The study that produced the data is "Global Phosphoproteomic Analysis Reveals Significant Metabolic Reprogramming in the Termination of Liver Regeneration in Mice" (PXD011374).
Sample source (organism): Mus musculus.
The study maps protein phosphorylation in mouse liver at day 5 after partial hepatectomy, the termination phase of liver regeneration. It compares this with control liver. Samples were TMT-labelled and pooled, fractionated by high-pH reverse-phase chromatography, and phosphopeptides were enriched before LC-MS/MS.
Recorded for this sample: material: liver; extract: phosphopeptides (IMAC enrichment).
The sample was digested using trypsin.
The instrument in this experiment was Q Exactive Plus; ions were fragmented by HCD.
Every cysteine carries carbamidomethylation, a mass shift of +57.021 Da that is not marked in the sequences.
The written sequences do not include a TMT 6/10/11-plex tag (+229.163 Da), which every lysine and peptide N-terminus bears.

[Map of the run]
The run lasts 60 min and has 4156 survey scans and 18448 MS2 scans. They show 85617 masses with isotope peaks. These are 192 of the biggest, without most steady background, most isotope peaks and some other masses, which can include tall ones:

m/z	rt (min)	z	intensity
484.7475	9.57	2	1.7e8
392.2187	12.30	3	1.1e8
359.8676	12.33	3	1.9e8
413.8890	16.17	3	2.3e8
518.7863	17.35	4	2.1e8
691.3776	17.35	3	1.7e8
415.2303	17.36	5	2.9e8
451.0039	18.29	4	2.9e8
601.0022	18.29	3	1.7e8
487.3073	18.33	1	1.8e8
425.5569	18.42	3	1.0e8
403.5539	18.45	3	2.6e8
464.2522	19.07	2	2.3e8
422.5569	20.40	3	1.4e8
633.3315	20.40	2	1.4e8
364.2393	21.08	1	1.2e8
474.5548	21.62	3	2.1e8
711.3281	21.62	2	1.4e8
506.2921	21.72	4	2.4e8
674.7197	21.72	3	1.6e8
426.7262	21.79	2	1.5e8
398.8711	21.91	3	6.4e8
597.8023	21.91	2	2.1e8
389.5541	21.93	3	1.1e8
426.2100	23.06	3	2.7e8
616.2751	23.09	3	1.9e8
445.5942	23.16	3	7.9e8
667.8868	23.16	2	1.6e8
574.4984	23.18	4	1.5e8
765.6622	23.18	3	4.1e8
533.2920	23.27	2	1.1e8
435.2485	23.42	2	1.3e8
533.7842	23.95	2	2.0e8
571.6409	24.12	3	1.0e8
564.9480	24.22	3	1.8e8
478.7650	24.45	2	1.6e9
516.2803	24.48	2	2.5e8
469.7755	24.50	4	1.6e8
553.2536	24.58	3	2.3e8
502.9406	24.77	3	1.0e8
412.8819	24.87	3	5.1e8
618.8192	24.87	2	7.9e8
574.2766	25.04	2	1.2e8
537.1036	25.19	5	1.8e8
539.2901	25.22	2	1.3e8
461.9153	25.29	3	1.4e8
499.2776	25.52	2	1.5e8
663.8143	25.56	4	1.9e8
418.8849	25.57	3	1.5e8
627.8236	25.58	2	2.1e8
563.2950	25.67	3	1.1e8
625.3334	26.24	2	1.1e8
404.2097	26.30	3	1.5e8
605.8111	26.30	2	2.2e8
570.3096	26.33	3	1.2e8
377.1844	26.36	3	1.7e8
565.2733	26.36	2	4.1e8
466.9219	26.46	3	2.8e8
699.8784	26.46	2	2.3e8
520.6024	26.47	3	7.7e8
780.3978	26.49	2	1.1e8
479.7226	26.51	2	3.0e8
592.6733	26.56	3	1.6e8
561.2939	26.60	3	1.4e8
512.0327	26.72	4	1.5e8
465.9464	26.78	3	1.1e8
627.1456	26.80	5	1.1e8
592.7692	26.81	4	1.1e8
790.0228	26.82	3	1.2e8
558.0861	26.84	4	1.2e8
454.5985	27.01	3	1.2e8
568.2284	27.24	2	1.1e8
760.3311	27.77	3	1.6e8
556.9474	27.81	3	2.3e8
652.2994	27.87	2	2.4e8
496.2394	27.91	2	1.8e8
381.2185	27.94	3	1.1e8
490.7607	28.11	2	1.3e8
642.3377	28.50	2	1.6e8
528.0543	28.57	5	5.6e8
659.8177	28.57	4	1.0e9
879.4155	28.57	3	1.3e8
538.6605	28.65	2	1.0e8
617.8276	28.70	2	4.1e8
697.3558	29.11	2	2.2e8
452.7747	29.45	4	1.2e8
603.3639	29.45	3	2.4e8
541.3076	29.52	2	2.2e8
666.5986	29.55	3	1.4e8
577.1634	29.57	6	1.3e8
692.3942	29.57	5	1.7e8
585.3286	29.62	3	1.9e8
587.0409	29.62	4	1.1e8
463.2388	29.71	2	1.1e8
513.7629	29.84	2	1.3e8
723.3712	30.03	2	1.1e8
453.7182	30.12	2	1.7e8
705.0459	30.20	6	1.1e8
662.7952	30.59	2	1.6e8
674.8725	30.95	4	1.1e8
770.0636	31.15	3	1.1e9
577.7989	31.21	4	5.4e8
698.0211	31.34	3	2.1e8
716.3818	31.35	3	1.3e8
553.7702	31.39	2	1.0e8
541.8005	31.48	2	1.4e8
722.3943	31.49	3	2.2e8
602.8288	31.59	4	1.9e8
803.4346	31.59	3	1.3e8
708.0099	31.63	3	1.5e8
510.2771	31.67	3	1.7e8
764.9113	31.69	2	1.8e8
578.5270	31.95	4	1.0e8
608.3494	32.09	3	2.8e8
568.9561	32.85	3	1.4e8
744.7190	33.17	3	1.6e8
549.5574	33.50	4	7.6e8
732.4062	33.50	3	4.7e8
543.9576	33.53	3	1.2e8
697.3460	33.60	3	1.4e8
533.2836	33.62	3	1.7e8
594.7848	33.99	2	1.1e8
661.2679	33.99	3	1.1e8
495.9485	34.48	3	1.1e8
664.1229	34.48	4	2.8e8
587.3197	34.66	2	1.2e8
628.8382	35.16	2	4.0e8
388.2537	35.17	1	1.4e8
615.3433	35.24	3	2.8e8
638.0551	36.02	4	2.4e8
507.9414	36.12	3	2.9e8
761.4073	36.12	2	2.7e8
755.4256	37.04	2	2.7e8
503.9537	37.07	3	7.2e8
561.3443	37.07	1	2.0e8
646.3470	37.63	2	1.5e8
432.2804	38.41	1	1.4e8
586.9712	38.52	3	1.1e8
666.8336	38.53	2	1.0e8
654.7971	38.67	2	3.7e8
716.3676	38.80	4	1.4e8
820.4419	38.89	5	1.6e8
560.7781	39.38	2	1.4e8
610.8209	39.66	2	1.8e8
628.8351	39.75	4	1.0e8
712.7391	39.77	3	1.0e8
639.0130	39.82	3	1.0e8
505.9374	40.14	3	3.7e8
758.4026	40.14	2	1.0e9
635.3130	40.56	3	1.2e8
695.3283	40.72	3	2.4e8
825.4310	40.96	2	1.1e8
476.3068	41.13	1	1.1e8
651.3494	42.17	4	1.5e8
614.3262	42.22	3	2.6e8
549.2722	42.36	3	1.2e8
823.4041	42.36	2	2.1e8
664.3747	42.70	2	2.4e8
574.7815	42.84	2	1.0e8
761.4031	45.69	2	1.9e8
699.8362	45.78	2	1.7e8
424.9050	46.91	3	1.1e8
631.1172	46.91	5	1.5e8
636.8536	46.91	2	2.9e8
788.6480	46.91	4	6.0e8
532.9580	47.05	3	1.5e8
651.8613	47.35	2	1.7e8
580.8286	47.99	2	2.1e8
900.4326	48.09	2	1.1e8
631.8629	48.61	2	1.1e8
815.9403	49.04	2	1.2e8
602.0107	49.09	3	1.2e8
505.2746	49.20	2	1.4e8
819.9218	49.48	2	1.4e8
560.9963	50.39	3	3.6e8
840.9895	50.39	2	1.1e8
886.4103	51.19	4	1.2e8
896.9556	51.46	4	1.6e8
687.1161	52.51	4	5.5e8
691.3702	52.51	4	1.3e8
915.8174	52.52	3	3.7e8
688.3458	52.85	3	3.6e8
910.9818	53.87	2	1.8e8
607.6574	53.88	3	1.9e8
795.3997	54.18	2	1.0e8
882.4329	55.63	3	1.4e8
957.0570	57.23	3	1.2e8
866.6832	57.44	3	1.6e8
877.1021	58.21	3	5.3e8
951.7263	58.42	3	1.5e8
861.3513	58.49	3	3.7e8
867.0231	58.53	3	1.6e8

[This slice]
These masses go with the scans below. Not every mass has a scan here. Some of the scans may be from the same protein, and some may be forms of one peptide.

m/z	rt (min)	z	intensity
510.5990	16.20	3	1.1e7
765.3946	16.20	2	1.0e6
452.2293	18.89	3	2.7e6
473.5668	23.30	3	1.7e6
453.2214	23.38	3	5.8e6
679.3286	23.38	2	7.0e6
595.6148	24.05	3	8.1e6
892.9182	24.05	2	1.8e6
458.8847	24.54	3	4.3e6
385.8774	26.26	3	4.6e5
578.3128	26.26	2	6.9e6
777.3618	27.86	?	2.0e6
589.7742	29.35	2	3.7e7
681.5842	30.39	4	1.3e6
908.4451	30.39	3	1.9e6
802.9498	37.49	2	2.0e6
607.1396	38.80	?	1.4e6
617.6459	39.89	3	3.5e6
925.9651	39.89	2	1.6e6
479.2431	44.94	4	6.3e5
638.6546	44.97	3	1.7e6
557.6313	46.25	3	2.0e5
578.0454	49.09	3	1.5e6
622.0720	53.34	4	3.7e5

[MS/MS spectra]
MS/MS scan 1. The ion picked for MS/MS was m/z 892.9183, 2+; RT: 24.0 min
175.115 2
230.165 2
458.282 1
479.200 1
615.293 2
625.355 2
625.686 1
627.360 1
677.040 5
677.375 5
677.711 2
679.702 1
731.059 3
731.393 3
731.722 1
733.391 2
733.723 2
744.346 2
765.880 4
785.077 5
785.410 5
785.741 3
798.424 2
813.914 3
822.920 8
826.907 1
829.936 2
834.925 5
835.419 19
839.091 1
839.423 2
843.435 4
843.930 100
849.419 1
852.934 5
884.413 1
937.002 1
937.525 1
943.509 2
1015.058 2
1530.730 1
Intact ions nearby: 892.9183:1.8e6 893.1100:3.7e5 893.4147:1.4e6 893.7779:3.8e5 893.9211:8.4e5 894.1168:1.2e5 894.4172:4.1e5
Best hit: VEQNSRPVS(ph)CSGR
Confidence: likely
Could also be: VEQNSRPVSCS(ph)GR, long shot
Positional isomers that this scan does not fully resolve.
From: Actin nucleation-promoting factor WASL (Wasl, Q91YD9)
Annotation under the best match: {"b2": 458.282, "y4": 479.200, "y11-H3PO4 2+": 615.293, "y7-H3PO4": 744.346, "prec-H3PO4 2+": 843.930, "prec-NH3 2+": 884.413, "b6": 943.509}

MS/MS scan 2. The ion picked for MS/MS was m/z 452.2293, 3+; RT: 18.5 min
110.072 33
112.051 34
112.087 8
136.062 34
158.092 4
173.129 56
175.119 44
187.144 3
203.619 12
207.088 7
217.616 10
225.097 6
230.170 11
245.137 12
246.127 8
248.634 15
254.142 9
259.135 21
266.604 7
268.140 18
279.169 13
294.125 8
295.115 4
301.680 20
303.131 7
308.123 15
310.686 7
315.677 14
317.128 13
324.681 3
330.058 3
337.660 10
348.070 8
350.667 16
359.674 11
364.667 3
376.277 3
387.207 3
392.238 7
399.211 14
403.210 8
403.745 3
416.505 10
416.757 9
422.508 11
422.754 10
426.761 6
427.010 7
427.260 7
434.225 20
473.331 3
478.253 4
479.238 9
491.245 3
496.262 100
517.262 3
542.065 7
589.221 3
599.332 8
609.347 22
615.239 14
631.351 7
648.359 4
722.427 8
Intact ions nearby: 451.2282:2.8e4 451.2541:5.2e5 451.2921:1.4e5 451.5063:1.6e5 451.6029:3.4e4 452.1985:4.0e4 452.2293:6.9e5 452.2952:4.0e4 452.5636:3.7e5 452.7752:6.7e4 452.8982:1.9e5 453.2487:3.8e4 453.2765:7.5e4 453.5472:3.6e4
Best hit: no peptide assigned

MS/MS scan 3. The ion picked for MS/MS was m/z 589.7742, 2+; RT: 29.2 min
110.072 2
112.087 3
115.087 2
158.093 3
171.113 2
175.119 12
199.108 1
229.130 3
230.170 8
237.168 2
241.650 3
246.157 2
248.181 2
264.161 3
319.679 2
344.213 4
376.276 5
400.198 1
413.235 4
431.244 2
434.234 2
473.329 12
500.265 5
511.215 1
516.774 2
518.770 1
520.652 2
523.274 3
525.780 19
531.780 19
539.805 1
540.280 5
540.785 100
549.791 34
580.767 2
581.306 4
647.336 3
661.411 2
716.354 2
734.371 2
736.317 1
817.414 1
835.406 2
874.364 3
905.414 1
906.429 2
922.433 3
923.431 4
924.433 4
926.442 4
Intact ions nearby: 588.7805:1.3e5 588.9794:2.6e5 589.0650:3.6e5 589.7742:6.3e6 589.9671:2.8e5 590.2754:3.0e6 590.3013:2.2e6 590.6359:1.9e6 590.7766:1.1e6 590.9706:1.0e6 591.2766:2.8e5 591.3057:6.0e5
Best hit: NSS(ph)FSTAR
Confidence: likely
Could also be: NS(ph)SFSTAR, long shot
Positional isomers that this scan does not fully resolve.
From: SH3 and PX domain-containing protein 2A (Sh3pxd2a, O89032)
Annotation under the best match: {"R-NH3 immonium": 112.087, "y1-NH3": 158.093, "y1": 175.119, "y2-NH3": 229.130, "tag ion": 230.170, "y2": 246.157, "b1": 344.213, "b2-H2O": 413.235, "b2": 431.244, "y4": 434.234, "b3-H3PO4": 500.265, "prec-H3PO4 2+": 540.785, "prec-H2O 2+": 580.767, "y5": 581.306, "b4-H3PO4": 647.336, "b5-H3PO4": 734.371, "b6-H3PO4": 835.406}

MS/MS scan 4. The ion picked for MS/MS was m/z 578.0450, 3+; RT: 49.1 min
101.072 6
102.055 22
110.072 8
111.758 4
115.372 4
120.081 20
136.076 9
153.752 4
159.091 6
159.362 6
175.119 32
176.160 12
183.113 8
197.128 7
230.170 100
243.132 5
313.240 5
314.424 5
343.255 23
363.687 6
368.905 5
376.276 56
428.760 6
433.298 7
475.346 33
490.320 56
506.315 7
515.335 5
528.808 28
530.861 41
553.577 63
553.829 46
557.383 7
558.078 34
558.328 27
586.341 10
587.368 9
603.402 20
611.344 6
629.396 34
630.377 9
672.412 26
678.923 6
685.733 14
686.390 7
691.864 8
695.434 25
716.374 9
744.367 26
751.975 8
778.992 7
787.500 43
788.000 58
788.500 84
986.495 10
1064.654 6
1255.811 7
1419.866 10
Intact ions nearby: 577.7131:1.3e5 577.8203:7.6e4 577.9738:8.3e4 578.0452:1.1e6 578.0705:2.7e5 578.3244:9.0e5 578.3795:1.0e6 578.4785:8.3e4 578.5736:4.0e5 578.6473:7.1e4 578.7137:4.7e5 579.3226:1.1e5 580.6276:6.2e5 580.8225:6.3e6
Best hit: LTLDKLDVK
Confidence: likely
From: Phosphoglycerate kinase 1 (Pgk1, P09411), if the peptide is right
Annotation: {"tag ion": 230.170, "b1": 343.255, "y1": 376.276, "y2": 475.346, "b5 2+": 515.335, "y5 2+": 530.861, "b3": 557.383, "b7 2+": 629.396, "b4": 672.412, "b8 2+": 678.923, "y8 2+": 695.434}

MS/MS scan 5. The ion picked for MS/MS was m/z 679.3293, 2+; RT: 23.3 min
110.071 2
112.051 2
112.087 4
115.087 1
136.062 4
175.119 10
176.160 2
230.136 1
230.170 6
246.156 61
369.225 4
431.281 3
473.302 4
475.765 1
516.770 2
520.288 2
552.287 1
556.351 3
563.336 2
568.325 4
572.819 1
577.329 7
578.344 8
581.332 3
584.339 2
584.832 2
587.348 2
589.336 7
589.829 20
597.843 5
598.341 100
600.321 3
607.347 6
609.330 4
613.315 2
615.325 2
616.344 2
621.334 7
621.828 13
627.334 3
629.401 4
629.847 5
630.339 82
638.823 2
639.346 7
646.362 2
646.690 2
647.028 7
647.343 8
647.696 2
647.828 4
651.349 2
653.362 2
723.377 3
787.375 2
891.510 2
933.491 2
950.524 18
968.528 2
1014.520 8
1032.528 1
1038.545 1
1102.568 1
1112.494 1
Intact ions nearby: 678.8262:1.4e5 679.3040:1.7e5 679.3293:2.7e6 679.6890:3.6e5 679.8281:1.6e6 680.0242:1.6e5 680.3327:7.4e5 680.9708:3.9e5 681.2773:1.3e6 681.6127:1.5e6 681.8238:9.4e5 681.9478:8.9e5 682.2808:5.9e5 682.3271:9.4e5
Best hit: SRPLS(ph)M(ox)DAR
Confidence: very likely
From: Serine/threonine-protein kinase 10 (Stk10, O55098)
Annotation: {"R-NH3 immonium": 112.087, "y1": 175.119, "tag ion": 230.170, "y2": 246.156, "b2": 473.302, "prec-H3PO4 2+": 630.339, "y7-H3PO4": 787.375, "b7-H3PO4": 1014.520, "b7": 1112.494}

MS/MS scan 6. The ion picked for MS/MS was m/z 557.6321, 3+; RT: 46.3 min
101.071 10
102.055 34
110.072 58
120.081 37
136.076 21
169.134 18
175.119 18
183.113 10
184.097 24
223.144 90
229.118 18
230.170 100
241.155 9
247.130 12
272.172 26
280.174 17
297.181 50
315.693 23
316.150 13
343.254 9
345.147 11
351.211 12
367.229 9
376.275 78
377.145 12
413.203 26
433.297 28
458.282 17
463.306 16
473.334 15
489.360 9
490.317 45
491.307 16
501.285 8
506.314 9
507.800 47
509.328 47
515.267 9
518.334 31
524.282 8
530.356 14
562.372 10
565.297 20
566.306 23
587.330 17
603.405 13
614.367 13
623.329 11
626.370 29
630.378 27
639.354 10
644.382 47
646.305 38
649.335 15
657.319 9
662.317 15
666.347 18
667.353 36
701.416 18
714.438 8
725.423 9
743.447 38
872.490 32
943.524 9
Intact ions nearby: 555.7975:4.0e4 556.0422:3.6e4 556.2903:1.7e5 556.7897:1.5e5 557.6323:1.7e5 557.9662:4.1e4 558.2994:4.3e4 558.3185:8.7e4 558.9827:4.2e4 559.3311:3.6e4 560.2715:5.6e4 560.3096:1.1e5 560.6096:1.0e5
Best hit: IDVSVEAAS(ph)GGK
Confidence: near certain
From: Dihydrolipoyl dehydrogenase, mitochondrial (Dld, O08749)
Annotation: {"E immonium": 102.055, "tag ion": 230.170, "y4-H3PO4 2+": 280.174, "y5-H3PO4 2+": 315.693, "internal SVE": 316.150, "b1": 343.254, "y6-H3PO4 2+": 351.211, "y1": 376.275, "y2": 433.297, "b2": 458.282, "y3": 490.317, "b4-H2O": 626.370, "y5-H3PO4": 630.378, "b4": 644.382, "y4": 657.319, "y6-H3PO4": 701.416, "b5": 743.447, "b6": 872.490, "b7": 943.524}

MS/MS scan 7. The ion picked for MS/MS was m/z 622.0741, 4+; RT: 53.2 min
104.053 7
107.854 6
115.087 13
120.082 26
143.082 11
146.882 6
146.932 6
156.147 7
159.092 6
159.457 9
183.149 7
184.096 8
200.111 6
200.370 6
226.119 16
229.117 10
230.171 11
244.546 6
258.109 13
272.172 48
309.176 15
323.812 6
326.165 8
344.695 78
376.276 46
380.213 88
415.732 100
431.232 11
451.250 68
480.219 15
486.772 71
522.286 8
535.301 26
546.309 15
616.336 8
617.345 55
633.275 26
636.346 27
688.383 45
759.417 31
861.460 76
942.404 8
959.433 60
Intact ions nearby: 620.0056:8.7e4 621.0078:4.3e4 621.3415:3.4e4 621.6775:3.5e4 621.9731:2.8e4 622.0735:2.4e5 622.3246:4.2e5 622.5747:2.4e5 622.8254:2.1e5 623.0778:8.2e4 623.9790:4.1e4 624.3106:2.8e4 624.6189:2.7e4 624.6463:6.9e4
Best hit: SSAAAAAAAAAEGALLPQTPPS(ph)PR
Confidence: very likely
From: Ras-specific guanine nucleotide-releasing factor RalGPS2 (Ralgps2, Q9ERD6)
Annotation: {"tag ion": 230.171, "internal AEG": 258.109, "y2": 272.172, "y8-H3PO4 2+": 431.232, "y8 2+": 480.219, "y5-H3PO4": 535.301, "b4": 546.309, "b5": 617.345, "y5": 633.275, "y6-H3PO4": 636.346, "b6": 688.383, "b7": 759.417, "y8-H3PO4": 861.460, "y8-NH3": 942.404, "y8": 959.433}

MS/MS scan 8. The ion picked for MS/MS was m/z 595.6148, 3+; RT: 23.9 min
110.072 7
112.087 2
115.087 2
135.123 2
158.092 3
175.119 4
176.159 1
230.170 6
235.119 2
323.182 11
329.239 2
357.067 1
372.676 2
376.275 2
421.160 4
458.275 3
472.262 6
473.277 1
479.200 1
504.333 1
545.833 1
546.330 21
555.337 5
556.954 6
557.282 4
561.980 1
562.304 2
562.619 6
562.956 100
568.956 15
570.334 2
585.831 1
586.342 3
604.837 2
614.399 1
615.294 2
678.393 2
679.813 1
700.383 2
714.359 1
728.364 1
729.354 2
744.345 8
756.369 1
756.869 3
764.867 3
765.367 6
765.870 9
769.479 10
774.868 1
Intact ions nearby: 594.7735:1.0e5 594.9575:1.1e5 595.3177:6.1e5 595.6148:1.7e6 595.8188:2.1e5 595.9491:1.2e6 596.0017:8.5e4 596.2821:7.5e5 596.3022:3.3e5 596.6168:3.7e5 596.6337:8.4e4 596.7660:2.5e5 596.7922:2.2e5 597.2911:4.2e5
Best hit: VEQNSRPVS(ph)CSGR
Confidence: very likely
Could also be: VEQNSRPVSCS(ph)GR, long shot
Positional isomers that this scan does not fully resolve.
From: Actin nucleation-promoting factor WASL (Wasl, Q91YD9)
Annotation under the best match: {"R-NH3 immonium": 112.087, "y1-NH3": 158.092, "y1": 175.119, "tag ion": 230.170, "b1": 329.239, "y7-H3PO4 2+": 372.676, "b6 2+": 472.262, "y4": 479.200, "prec-H3PO4 3+": 562.956, "b3": 586.342, "b9-H3PO4 2+": 604.837, "y11-H3PO4 2+": 615.294, "y12-H3PO4 2+": 679.813, "b4": 700.383, "b11-H3PO4 2+": 728.364, "y7-H3PO4": 744.345, "b12-H3PO4 2+": 756.869}

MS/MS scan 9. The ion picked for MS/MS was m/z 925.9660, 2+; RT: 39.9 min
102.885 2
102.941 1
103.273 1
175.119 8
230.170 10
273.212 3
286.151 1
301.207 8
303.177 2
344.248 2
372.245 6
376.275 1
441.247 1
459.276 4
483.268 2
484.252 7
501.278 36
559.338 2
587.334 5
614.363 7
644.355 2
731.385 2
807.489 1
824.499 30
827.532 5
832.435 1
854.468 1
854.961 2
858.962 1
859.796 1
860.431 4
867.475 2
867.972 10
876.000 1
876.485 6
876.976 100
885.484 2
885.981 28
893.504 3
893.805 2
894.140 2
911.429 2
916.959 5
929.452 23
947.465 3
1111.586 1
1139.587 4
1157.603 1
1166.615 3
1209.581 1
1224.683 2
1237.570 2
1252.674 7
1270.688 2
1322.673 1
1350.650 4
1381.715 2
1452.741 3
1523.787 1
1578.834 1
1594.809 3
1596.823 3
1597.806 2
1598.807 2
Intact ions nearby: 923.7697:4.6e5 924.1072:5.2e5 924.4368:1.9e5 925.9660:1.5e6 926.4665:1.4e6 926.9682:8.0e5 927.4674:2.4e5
Best hit: AASQGSES(ph)PLLPTQR
Confidence: near certain
From: SH3 and PX domain-containing protein 2A (Sh3pxd2a, O89032)
Annotation: {"y1": 175.119, "tag ion": 230.170, "a1": 273.212, "y2-NH3": 286.151, "b1": 301.207, "y2": 303.177, "a2": 344.248, "b2": 372.245, "b3": 459.276, "y4-H2O": 483.268, "y4-NH3": 484.252, "y4": 501.278, "a4": 559.338, "b4": 587.334, "y5": 614.363, "b5": 644.355, "b6": 731.385, "y7": 824.499, "a7": 832.435, "b7": 860.431, "prec-H3PO4 2+": 876.976, "prec-H2O 2+": 916.959, "b8-H3PO4": 929.452, "b10-H3PO4": 1139.587, "y11-H3PO4": 1166.615, "b10": 1237.570, "b11-H3PO4": 1252.674, "b11": 1350.650, "y13-H3PO4": 1381.715, "y14-H3PO4": 1452.741, "b14-H3PO4": 1578.834}

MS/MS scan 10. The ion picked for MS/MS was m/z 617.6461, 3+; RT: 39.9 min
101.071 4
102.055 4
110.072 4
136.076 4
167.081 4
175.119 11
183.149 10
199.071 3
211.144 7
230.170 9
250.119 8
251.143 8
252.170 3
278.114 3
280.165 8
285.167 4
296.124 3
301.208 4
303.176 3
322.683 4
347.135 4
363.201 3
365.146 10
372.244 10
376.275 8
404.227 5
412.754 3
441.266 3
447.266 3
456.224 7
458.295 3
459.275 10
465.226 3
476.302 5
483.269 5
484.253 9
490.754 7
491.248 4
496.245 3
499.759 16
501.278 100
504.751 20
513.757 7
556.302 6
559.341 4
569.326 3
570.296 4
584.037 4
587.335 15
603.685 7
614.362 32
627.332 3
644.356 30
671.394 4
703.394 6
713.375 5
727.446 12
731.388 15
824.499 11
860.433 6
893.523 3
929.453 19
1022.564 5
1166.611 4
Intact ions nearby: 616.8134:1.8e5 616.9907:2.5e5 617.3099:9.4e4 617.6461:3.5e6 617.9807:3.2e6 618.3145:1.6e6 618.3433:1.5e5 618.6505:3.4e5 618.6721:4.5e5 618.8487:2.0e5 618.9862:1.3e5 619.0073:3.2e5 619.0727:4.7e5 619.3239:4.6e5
Same neutral mass as scan 9, in a different charge state and at about the same time. The peaks in common include scan 9's b5, b6, b7, y1, y2, y4, y5 and y7.
Best hit: AASQGSES(ph)PLLPTQR
Confidence: near certain
From: SH3 and PX domain-containing protein 2A (Sh3pxd2a, O89032)
Annotation: {"Q immonium": 101.071, "E immonium": 102.055, "y1": 175.119, "internal PL-CO": 183.149, "internal PL": 211.144, "tag ion": 230.170, "y4 2+": 251.143, "y2-H2O": 285.167, "b1": 301.208, "y2": 303.176, "b2": 372.244, "y3": 404.227, "y7 2+": 412.754, "b3-H2O": 441.266, "y8-H3PO4 2+": 447.266, "b3": 459.275, "y4-H2O": 483.269, "y4-NH3": 484.253, "y4": 501.278, "a4": 559.341, "b4-H2O": 569.326, "b4": 587.335, "y5": 614.362, "b5-NH3": 627.332, "b5": 644.356, "a6": 703.394, "b6-H2O": 713.375, "y6": 727.446, "b6": 731.388, "y7": 824.499, "b7": 860.433, "y8-H3PO4": 893.523, "b8-H3PO4": 929.453, "y9-H3PO4": 1022.564, "y11-H3PO4": 1166.611}

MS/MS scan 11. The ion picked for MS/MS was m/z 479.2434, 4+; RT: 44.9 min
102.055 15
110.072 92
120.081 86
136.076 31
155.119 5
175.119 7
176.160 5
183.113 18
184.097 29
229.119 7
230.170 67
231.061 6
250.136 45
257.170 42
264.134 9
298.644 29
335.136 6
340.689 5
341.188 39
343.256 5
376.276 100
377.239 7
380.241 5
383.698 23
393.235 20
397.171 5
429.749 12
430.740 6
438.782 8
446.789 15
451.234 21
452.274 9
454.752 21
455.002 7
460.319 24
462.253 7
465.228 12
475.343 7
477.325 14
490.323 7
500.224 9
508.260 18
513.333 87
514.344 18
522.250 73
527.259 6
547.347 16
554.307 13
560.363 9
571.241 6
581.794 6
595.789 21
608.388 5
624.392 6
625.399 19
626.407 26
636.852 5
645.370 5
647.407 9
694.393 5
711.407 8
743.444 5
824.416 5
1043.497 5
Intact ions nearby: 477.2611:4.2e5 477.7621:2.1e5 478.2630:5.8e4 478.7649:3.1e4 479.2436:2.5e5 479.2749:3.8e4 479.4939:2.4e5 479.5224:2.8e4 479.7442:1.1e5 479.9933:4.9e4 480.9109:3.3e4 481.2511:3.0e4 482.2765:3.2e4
Best hit: CHS(ph)LGYNFIHK
Confidence: near certain
From: Ras-specific guanine nucleotide-releasing factor RalGPS2 (Ralgps2, Q9ERD6)
Annotation: {"H immonium": 110.072, "F immonium": 120.081, "Y immonium": 136.076, "tag ion": 230.170, "y2 2+": 257.170, "b2 2+": 264.134, "b3-H3PO4 2+": 298.644, "internal GYN": 335.136, "y1": 376.276, "b5-H3PO4 2+": 383.698, "prec-H3PO4 4+": 454.752, "prec-H3PO4 4+ M+1": 455.002, "b6-H3PO4 2+": 465.228, "y2": 513.333, "b7-H3PO4 2+": 522.250, "b2": 527.259, "y7 2+": 554.307, "b7 2+": 571.241, "b8-H3PO4 2+": 595.789, "y3": 626.407, "y9-H3PO4 2+": 645.370, "b7-H3PO4": 1043.497}

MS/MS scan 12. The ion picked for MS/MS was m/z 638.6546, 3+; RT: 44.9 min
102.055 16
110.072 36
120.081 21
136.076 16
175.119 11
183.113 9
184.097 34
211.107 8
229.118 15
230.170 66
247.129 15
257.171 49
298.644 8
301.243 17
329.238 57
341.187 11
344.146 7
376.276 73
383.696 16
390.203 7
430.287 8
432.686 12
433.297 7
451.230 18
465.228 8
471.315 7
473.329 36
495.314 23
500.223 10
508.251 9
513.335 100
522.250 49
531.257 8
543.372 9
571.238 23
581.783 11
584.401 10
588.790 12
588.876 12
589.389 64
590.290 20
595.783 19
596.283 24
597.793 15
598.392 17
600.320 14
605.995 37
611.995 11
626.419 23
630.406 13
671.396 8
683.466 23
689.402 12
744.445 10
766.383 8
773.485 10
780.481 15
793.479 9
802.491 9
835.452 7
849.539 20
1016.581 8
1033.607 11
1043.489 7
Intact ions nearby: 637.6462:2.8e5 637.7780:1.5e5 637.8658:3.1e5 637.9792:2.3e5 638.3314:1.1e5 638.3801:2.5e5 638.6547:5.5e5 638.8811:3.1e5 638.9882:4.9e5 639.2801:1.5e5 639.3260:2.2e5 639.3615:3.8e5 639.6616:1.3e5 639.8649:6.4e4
Same neutral mass as scan 11, at another charge and at about the same time. Shared peaks include scan 11's b7 2+, y1, y2, y2 2+ and y3.
Best hit: CHS(ph)LGYNFIHK
Confidence: near certain
From: Ras-specific guanine nucleotide-releasing factor RalGPS2 (Ralgps2, Q9ERD6)
Annotation: {"H immonium": 110.072, "F immonium": 120.081, "Y immonium": 136.076, "tag ion": 230.170, "y2 2+": 257.171, "b3-H3PO4 2+": 298.644, "y1": 376.276, "b5-H3PO4 2+": 383.696, "b1": 390.203, "b5 2+": 432.686, "b6-H3PO4 2+": 465.228, "y2": 513.335, "b7-H3PO4 2+": 522.250, "b7 2+": 571.238, "b8-H3PO4 2+": 595.783, "b3-H3PO4": 596.283, "prec-H3PO4 3+": 605.995, "y3": 626.419, "b5-H3PO4": 766.383, "y4": 773.485, "b7-H3PO4": 1043.489}

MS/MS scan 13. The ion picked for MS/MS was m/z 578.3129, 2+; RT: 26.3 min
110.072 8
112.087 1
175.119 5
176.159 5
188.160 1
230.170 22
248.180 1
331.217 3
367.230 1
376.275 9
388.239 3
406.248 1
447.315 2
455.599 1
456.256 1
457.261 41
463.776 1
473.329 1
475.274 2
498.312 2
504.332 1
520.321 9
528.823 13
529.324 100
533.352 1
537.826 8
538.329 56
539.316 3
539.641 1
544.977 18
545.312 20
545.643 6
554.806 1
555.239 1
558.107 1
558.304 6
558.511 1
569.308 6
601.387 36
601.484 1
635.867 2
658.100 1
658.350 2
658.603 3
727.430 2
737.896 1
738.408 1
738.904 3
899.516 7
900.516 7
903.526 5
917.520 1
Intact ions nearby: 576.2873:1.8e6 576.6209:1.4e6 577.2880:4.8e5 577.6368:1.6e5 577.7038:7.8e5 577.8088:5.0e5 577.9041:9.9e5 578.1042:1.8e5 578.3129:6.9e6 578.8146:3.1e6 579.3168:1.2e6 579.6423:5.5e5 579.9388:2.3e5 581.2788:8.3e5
Best hit: TGS(ph)PGAK
Confidence: near certain
From: Interferon-induced 35 kDa protein homolog (Ifi35, Q9D8C4)
Annotation: {"tag ion": 230.170, "b1": 331.217, "y1": 376.275, "b2": 388.239, "y2": 447.315, "b3-H3PO4": 457.261, "y3": 504.332, "prec-H3PO4 2+": 529.324, "b3": 555.239, "prec-H2O 2+": 569.308, "y4": 601.387, "y6-H3PO4": 727.430}

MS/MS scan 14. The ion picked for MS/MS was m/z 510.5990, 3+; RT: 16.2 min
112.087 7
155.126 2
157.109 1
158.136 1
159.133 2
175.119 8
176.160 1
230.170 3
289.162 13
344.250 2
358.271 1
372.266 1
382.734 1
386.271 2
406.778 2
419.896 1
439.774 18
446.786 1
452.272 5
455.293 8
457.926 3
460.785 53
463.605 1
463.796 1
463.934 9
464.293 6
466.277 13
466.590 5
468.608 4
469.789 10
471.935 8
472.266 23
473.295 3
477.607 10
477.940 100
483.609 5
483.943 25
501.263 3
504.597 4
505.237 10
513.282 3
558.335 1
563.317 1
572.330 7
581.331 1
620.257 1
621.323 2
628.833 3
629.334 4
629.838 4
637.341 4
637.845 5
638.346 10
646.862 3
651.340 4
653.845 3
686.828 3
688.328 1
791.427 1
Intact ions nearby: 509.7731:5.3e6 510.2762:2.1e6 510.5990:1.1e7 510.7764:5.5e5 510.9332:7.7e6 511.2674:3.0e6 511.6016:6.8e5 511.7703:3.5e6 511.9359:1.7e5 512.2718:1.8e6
Best hit: RKS(ph)DSENR
Confidence: near certain
From: AP-3 complex subunit beta-1 (Ap3b1, Q9Z1T1)
Annotation: {"R-NH3 immonium": 112.087, "y1-H2O": 157.109, "y1": 175.119, "tag ion": 230.170, "y2": 289.162, "b2 2+": 372.266, "b1": 386.271, "b3-H3PO4 2+": 406.778, "b4-H3PO4 2+": 464.293, "prec-H3PO4 3+": 477.940, "prec-H2O 3+": 504.597, "y4": 505.237, "b4 2+": 513.282, "b6-H3PO4 2+": 572.330, "y5": 620.257, "b6 2+": 621.323}

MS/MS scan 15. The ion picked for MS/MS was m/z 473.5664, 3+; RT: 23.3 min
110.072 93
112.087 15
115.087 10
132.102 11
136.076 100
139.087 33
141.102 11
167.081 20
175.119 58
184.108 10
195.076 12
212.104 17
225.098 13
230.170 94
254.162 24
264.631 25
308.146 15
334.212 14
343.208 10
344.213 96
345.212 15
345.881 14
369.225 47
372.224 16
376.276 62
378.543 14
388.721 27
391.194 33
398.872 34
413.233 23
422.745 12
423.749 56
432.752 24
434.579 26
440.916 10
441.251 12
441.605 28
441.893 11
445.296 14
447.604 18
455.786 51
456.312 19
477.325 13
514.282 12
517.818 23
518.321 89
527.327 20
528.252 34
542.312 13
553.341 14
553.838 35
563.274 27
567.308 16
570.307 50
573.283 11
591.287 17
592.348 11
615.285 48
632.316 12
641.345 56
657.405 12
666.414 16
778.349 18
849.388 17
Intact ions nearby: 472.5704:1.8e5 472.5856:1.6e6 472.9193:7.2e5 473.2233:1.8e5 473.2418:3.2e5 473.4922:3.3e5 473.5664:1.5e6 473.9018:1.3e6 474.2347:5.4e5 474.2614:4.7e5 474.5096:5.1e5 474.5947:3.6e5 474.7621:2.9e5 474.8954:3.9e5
Best hit: NPEAYSHSER
Confidence: near certain
From: Xylulose kinase (Xylb, Q3TNA1)
Annotation: {"H immonium": 110.072, "R-NH3 immonium": 112.087, "Y immonium": 136.076, "y1": 175.119, "tag ion": 230.170, "y4 2+": 264.631, "y5 2+": 308.146, "b1": 344.213, "y3": 391.194, "y4": 528.252, "a3": 542.312, "b3": 570.307, "y5": 615.285, "b4": 641.345, "y6": 778.349, "y7": 849.388}

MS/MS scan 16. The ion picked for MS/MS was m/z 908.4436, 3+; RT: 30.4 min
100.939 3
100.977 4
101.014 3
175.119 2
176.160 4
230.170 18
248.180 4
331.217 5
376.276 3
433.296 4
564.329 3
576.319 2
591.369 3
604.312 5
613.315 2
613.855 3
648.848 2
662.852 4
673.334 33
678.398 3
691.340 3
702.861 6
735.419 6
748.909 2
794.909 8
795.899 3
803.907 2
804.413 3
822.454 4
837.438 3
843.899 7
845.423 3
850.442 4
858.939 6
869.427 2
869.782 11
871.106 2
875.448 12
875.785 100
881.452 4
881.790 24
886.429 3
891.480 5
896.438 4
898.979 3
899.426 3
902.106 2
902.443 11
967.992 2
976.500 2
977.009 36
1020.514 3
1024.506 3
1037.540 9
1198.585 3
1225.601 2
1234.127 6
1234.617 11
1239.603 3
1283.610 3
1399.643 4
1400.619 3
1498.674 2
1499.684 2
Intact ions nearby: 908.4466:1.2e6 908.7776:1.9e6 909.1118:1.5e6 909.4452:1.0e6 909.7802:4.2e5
Best hit: TGSES(ph)PKVCSDQSSGSGTGK
Confidence: near certain
From: Axin-1 (Axin1, O35625)
Annotation: {"tag ion": 230.170, "b1": 331.217, "y1": 376.276, "y2": 433.296, "b7-H3PO4 2+": 564.329, "a4": 576.319, "y4": 591.369, "b4": 604.312, "b7 2+": 613.315, "b8-H3PO4 2+": 613.855, "b8 2+": 662.852, "b5-H3PO4": 673.334, "y5": 678.398, "y6": 735.419, "b11-H3PO4 2+": 794.909, "y7": 822.454, "b11 2+": 843.899, "b12-H3PO4 2+": 858.939, "prec-H3PO4 3+": 875.785, "y8-H2O": 891.480, "b12-NH3 2+": 899.426, "prec-H2O 3+": 902.443, "y15-H2O 2+": 967.992, "y15 2+": 977.009, "y9-NH3": 1020.514, "y9": 1037.540, "y11": 1239.603, "y12": 1399.643}

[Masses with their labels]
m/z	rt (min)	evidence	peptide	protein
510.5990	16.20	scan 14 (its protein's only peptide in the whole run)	RKS(ph)DSENR	Ap3b1 (rests on one peptide)
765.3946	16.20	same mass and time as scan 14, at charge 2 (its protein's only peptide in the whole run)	RKS(ph)DSENR	Ap3b1 (rests on one peptide)
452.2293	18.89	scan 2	not assigned	-
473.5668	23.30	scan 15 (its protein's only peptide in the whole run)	NPEAYSHSER	Xylb (rests on one peptide)
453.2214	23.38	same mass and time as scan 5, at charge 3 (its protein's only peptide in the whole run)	SRPLS(ph)M(ox)DAR	Stk10 (rests on one peptide)
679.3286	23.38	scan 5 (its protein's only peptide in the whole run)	SRPLS(ph)M(ox)DAR	Stk10 (rests on one peptide)
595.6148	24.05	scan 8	VEQNSRPVS(ph)CSGR (site uncertain)	Wasl
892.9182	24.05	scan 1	VEQNSRPVS(ph)CSGR (site uncertain)	Wasl
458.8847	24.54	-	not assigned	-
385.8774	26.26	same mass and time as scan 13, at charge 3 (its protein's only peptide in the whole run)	TGS(ph)PGAK	Ifi35 (rests on one peptide)
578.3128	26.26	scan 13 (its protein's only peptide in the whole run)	TGS(ph)PGAK	Ifi35 (rests on one peptide)
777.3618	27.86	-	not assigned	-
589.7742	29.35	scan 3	NSS(ph)FSTAR (site uncertain)	Sh3pxd2a
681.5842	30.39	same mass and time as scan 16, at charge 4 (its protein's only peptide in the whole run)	TGSES(ph)PKVCSDQSSGSGTGK	Axin1 (rests on one peptide)
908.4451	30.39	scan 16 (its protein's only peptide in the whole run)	TGSES(ph)PKVCSDQSSGSGTGK	Axin1 (rests on one peptide)
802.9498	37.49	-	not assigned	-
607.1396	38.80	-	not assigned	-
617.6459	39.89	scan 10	AASQGSES(ph)PLLPTQR	Sh3pxd2a
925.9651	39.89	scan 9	AASQGSES(ph)PLLPTQR	Sh3pxd2a
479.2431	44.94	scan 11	CHS(ph)LGYNFIHK	Ralgps2
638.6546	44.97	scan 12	CHS(ph)LGYNFIHK	Ralgps2
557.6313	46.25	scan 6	IDVSVEAAS(ph)GGK	Dld
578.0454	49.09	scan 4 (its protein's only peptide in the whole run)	LTLDKLDVK (uncertain)	Pgk1, if the peptide is right (rests on one peptide)
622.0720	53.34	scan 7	SSAAAAAAAAAEGALLPQTPPS(ph)PR	Ralgps2

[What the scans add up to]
- Scans 3, 9 and 10: 2 peptides of SH3 and PX domain-containing protein 2A (Sh3pxd2a, O89032). These scans cover residues 1006-1013 and 1027-1041 of its 1124 residues.
- Scans 7, 11 and 12: 2 peptides of Ras-specific guanine nucleotide-releasing factor RalGPS2 (Ralgps2, Q9ERD6). These scans cover residues 315-338 and 348-358 of its 590 residues.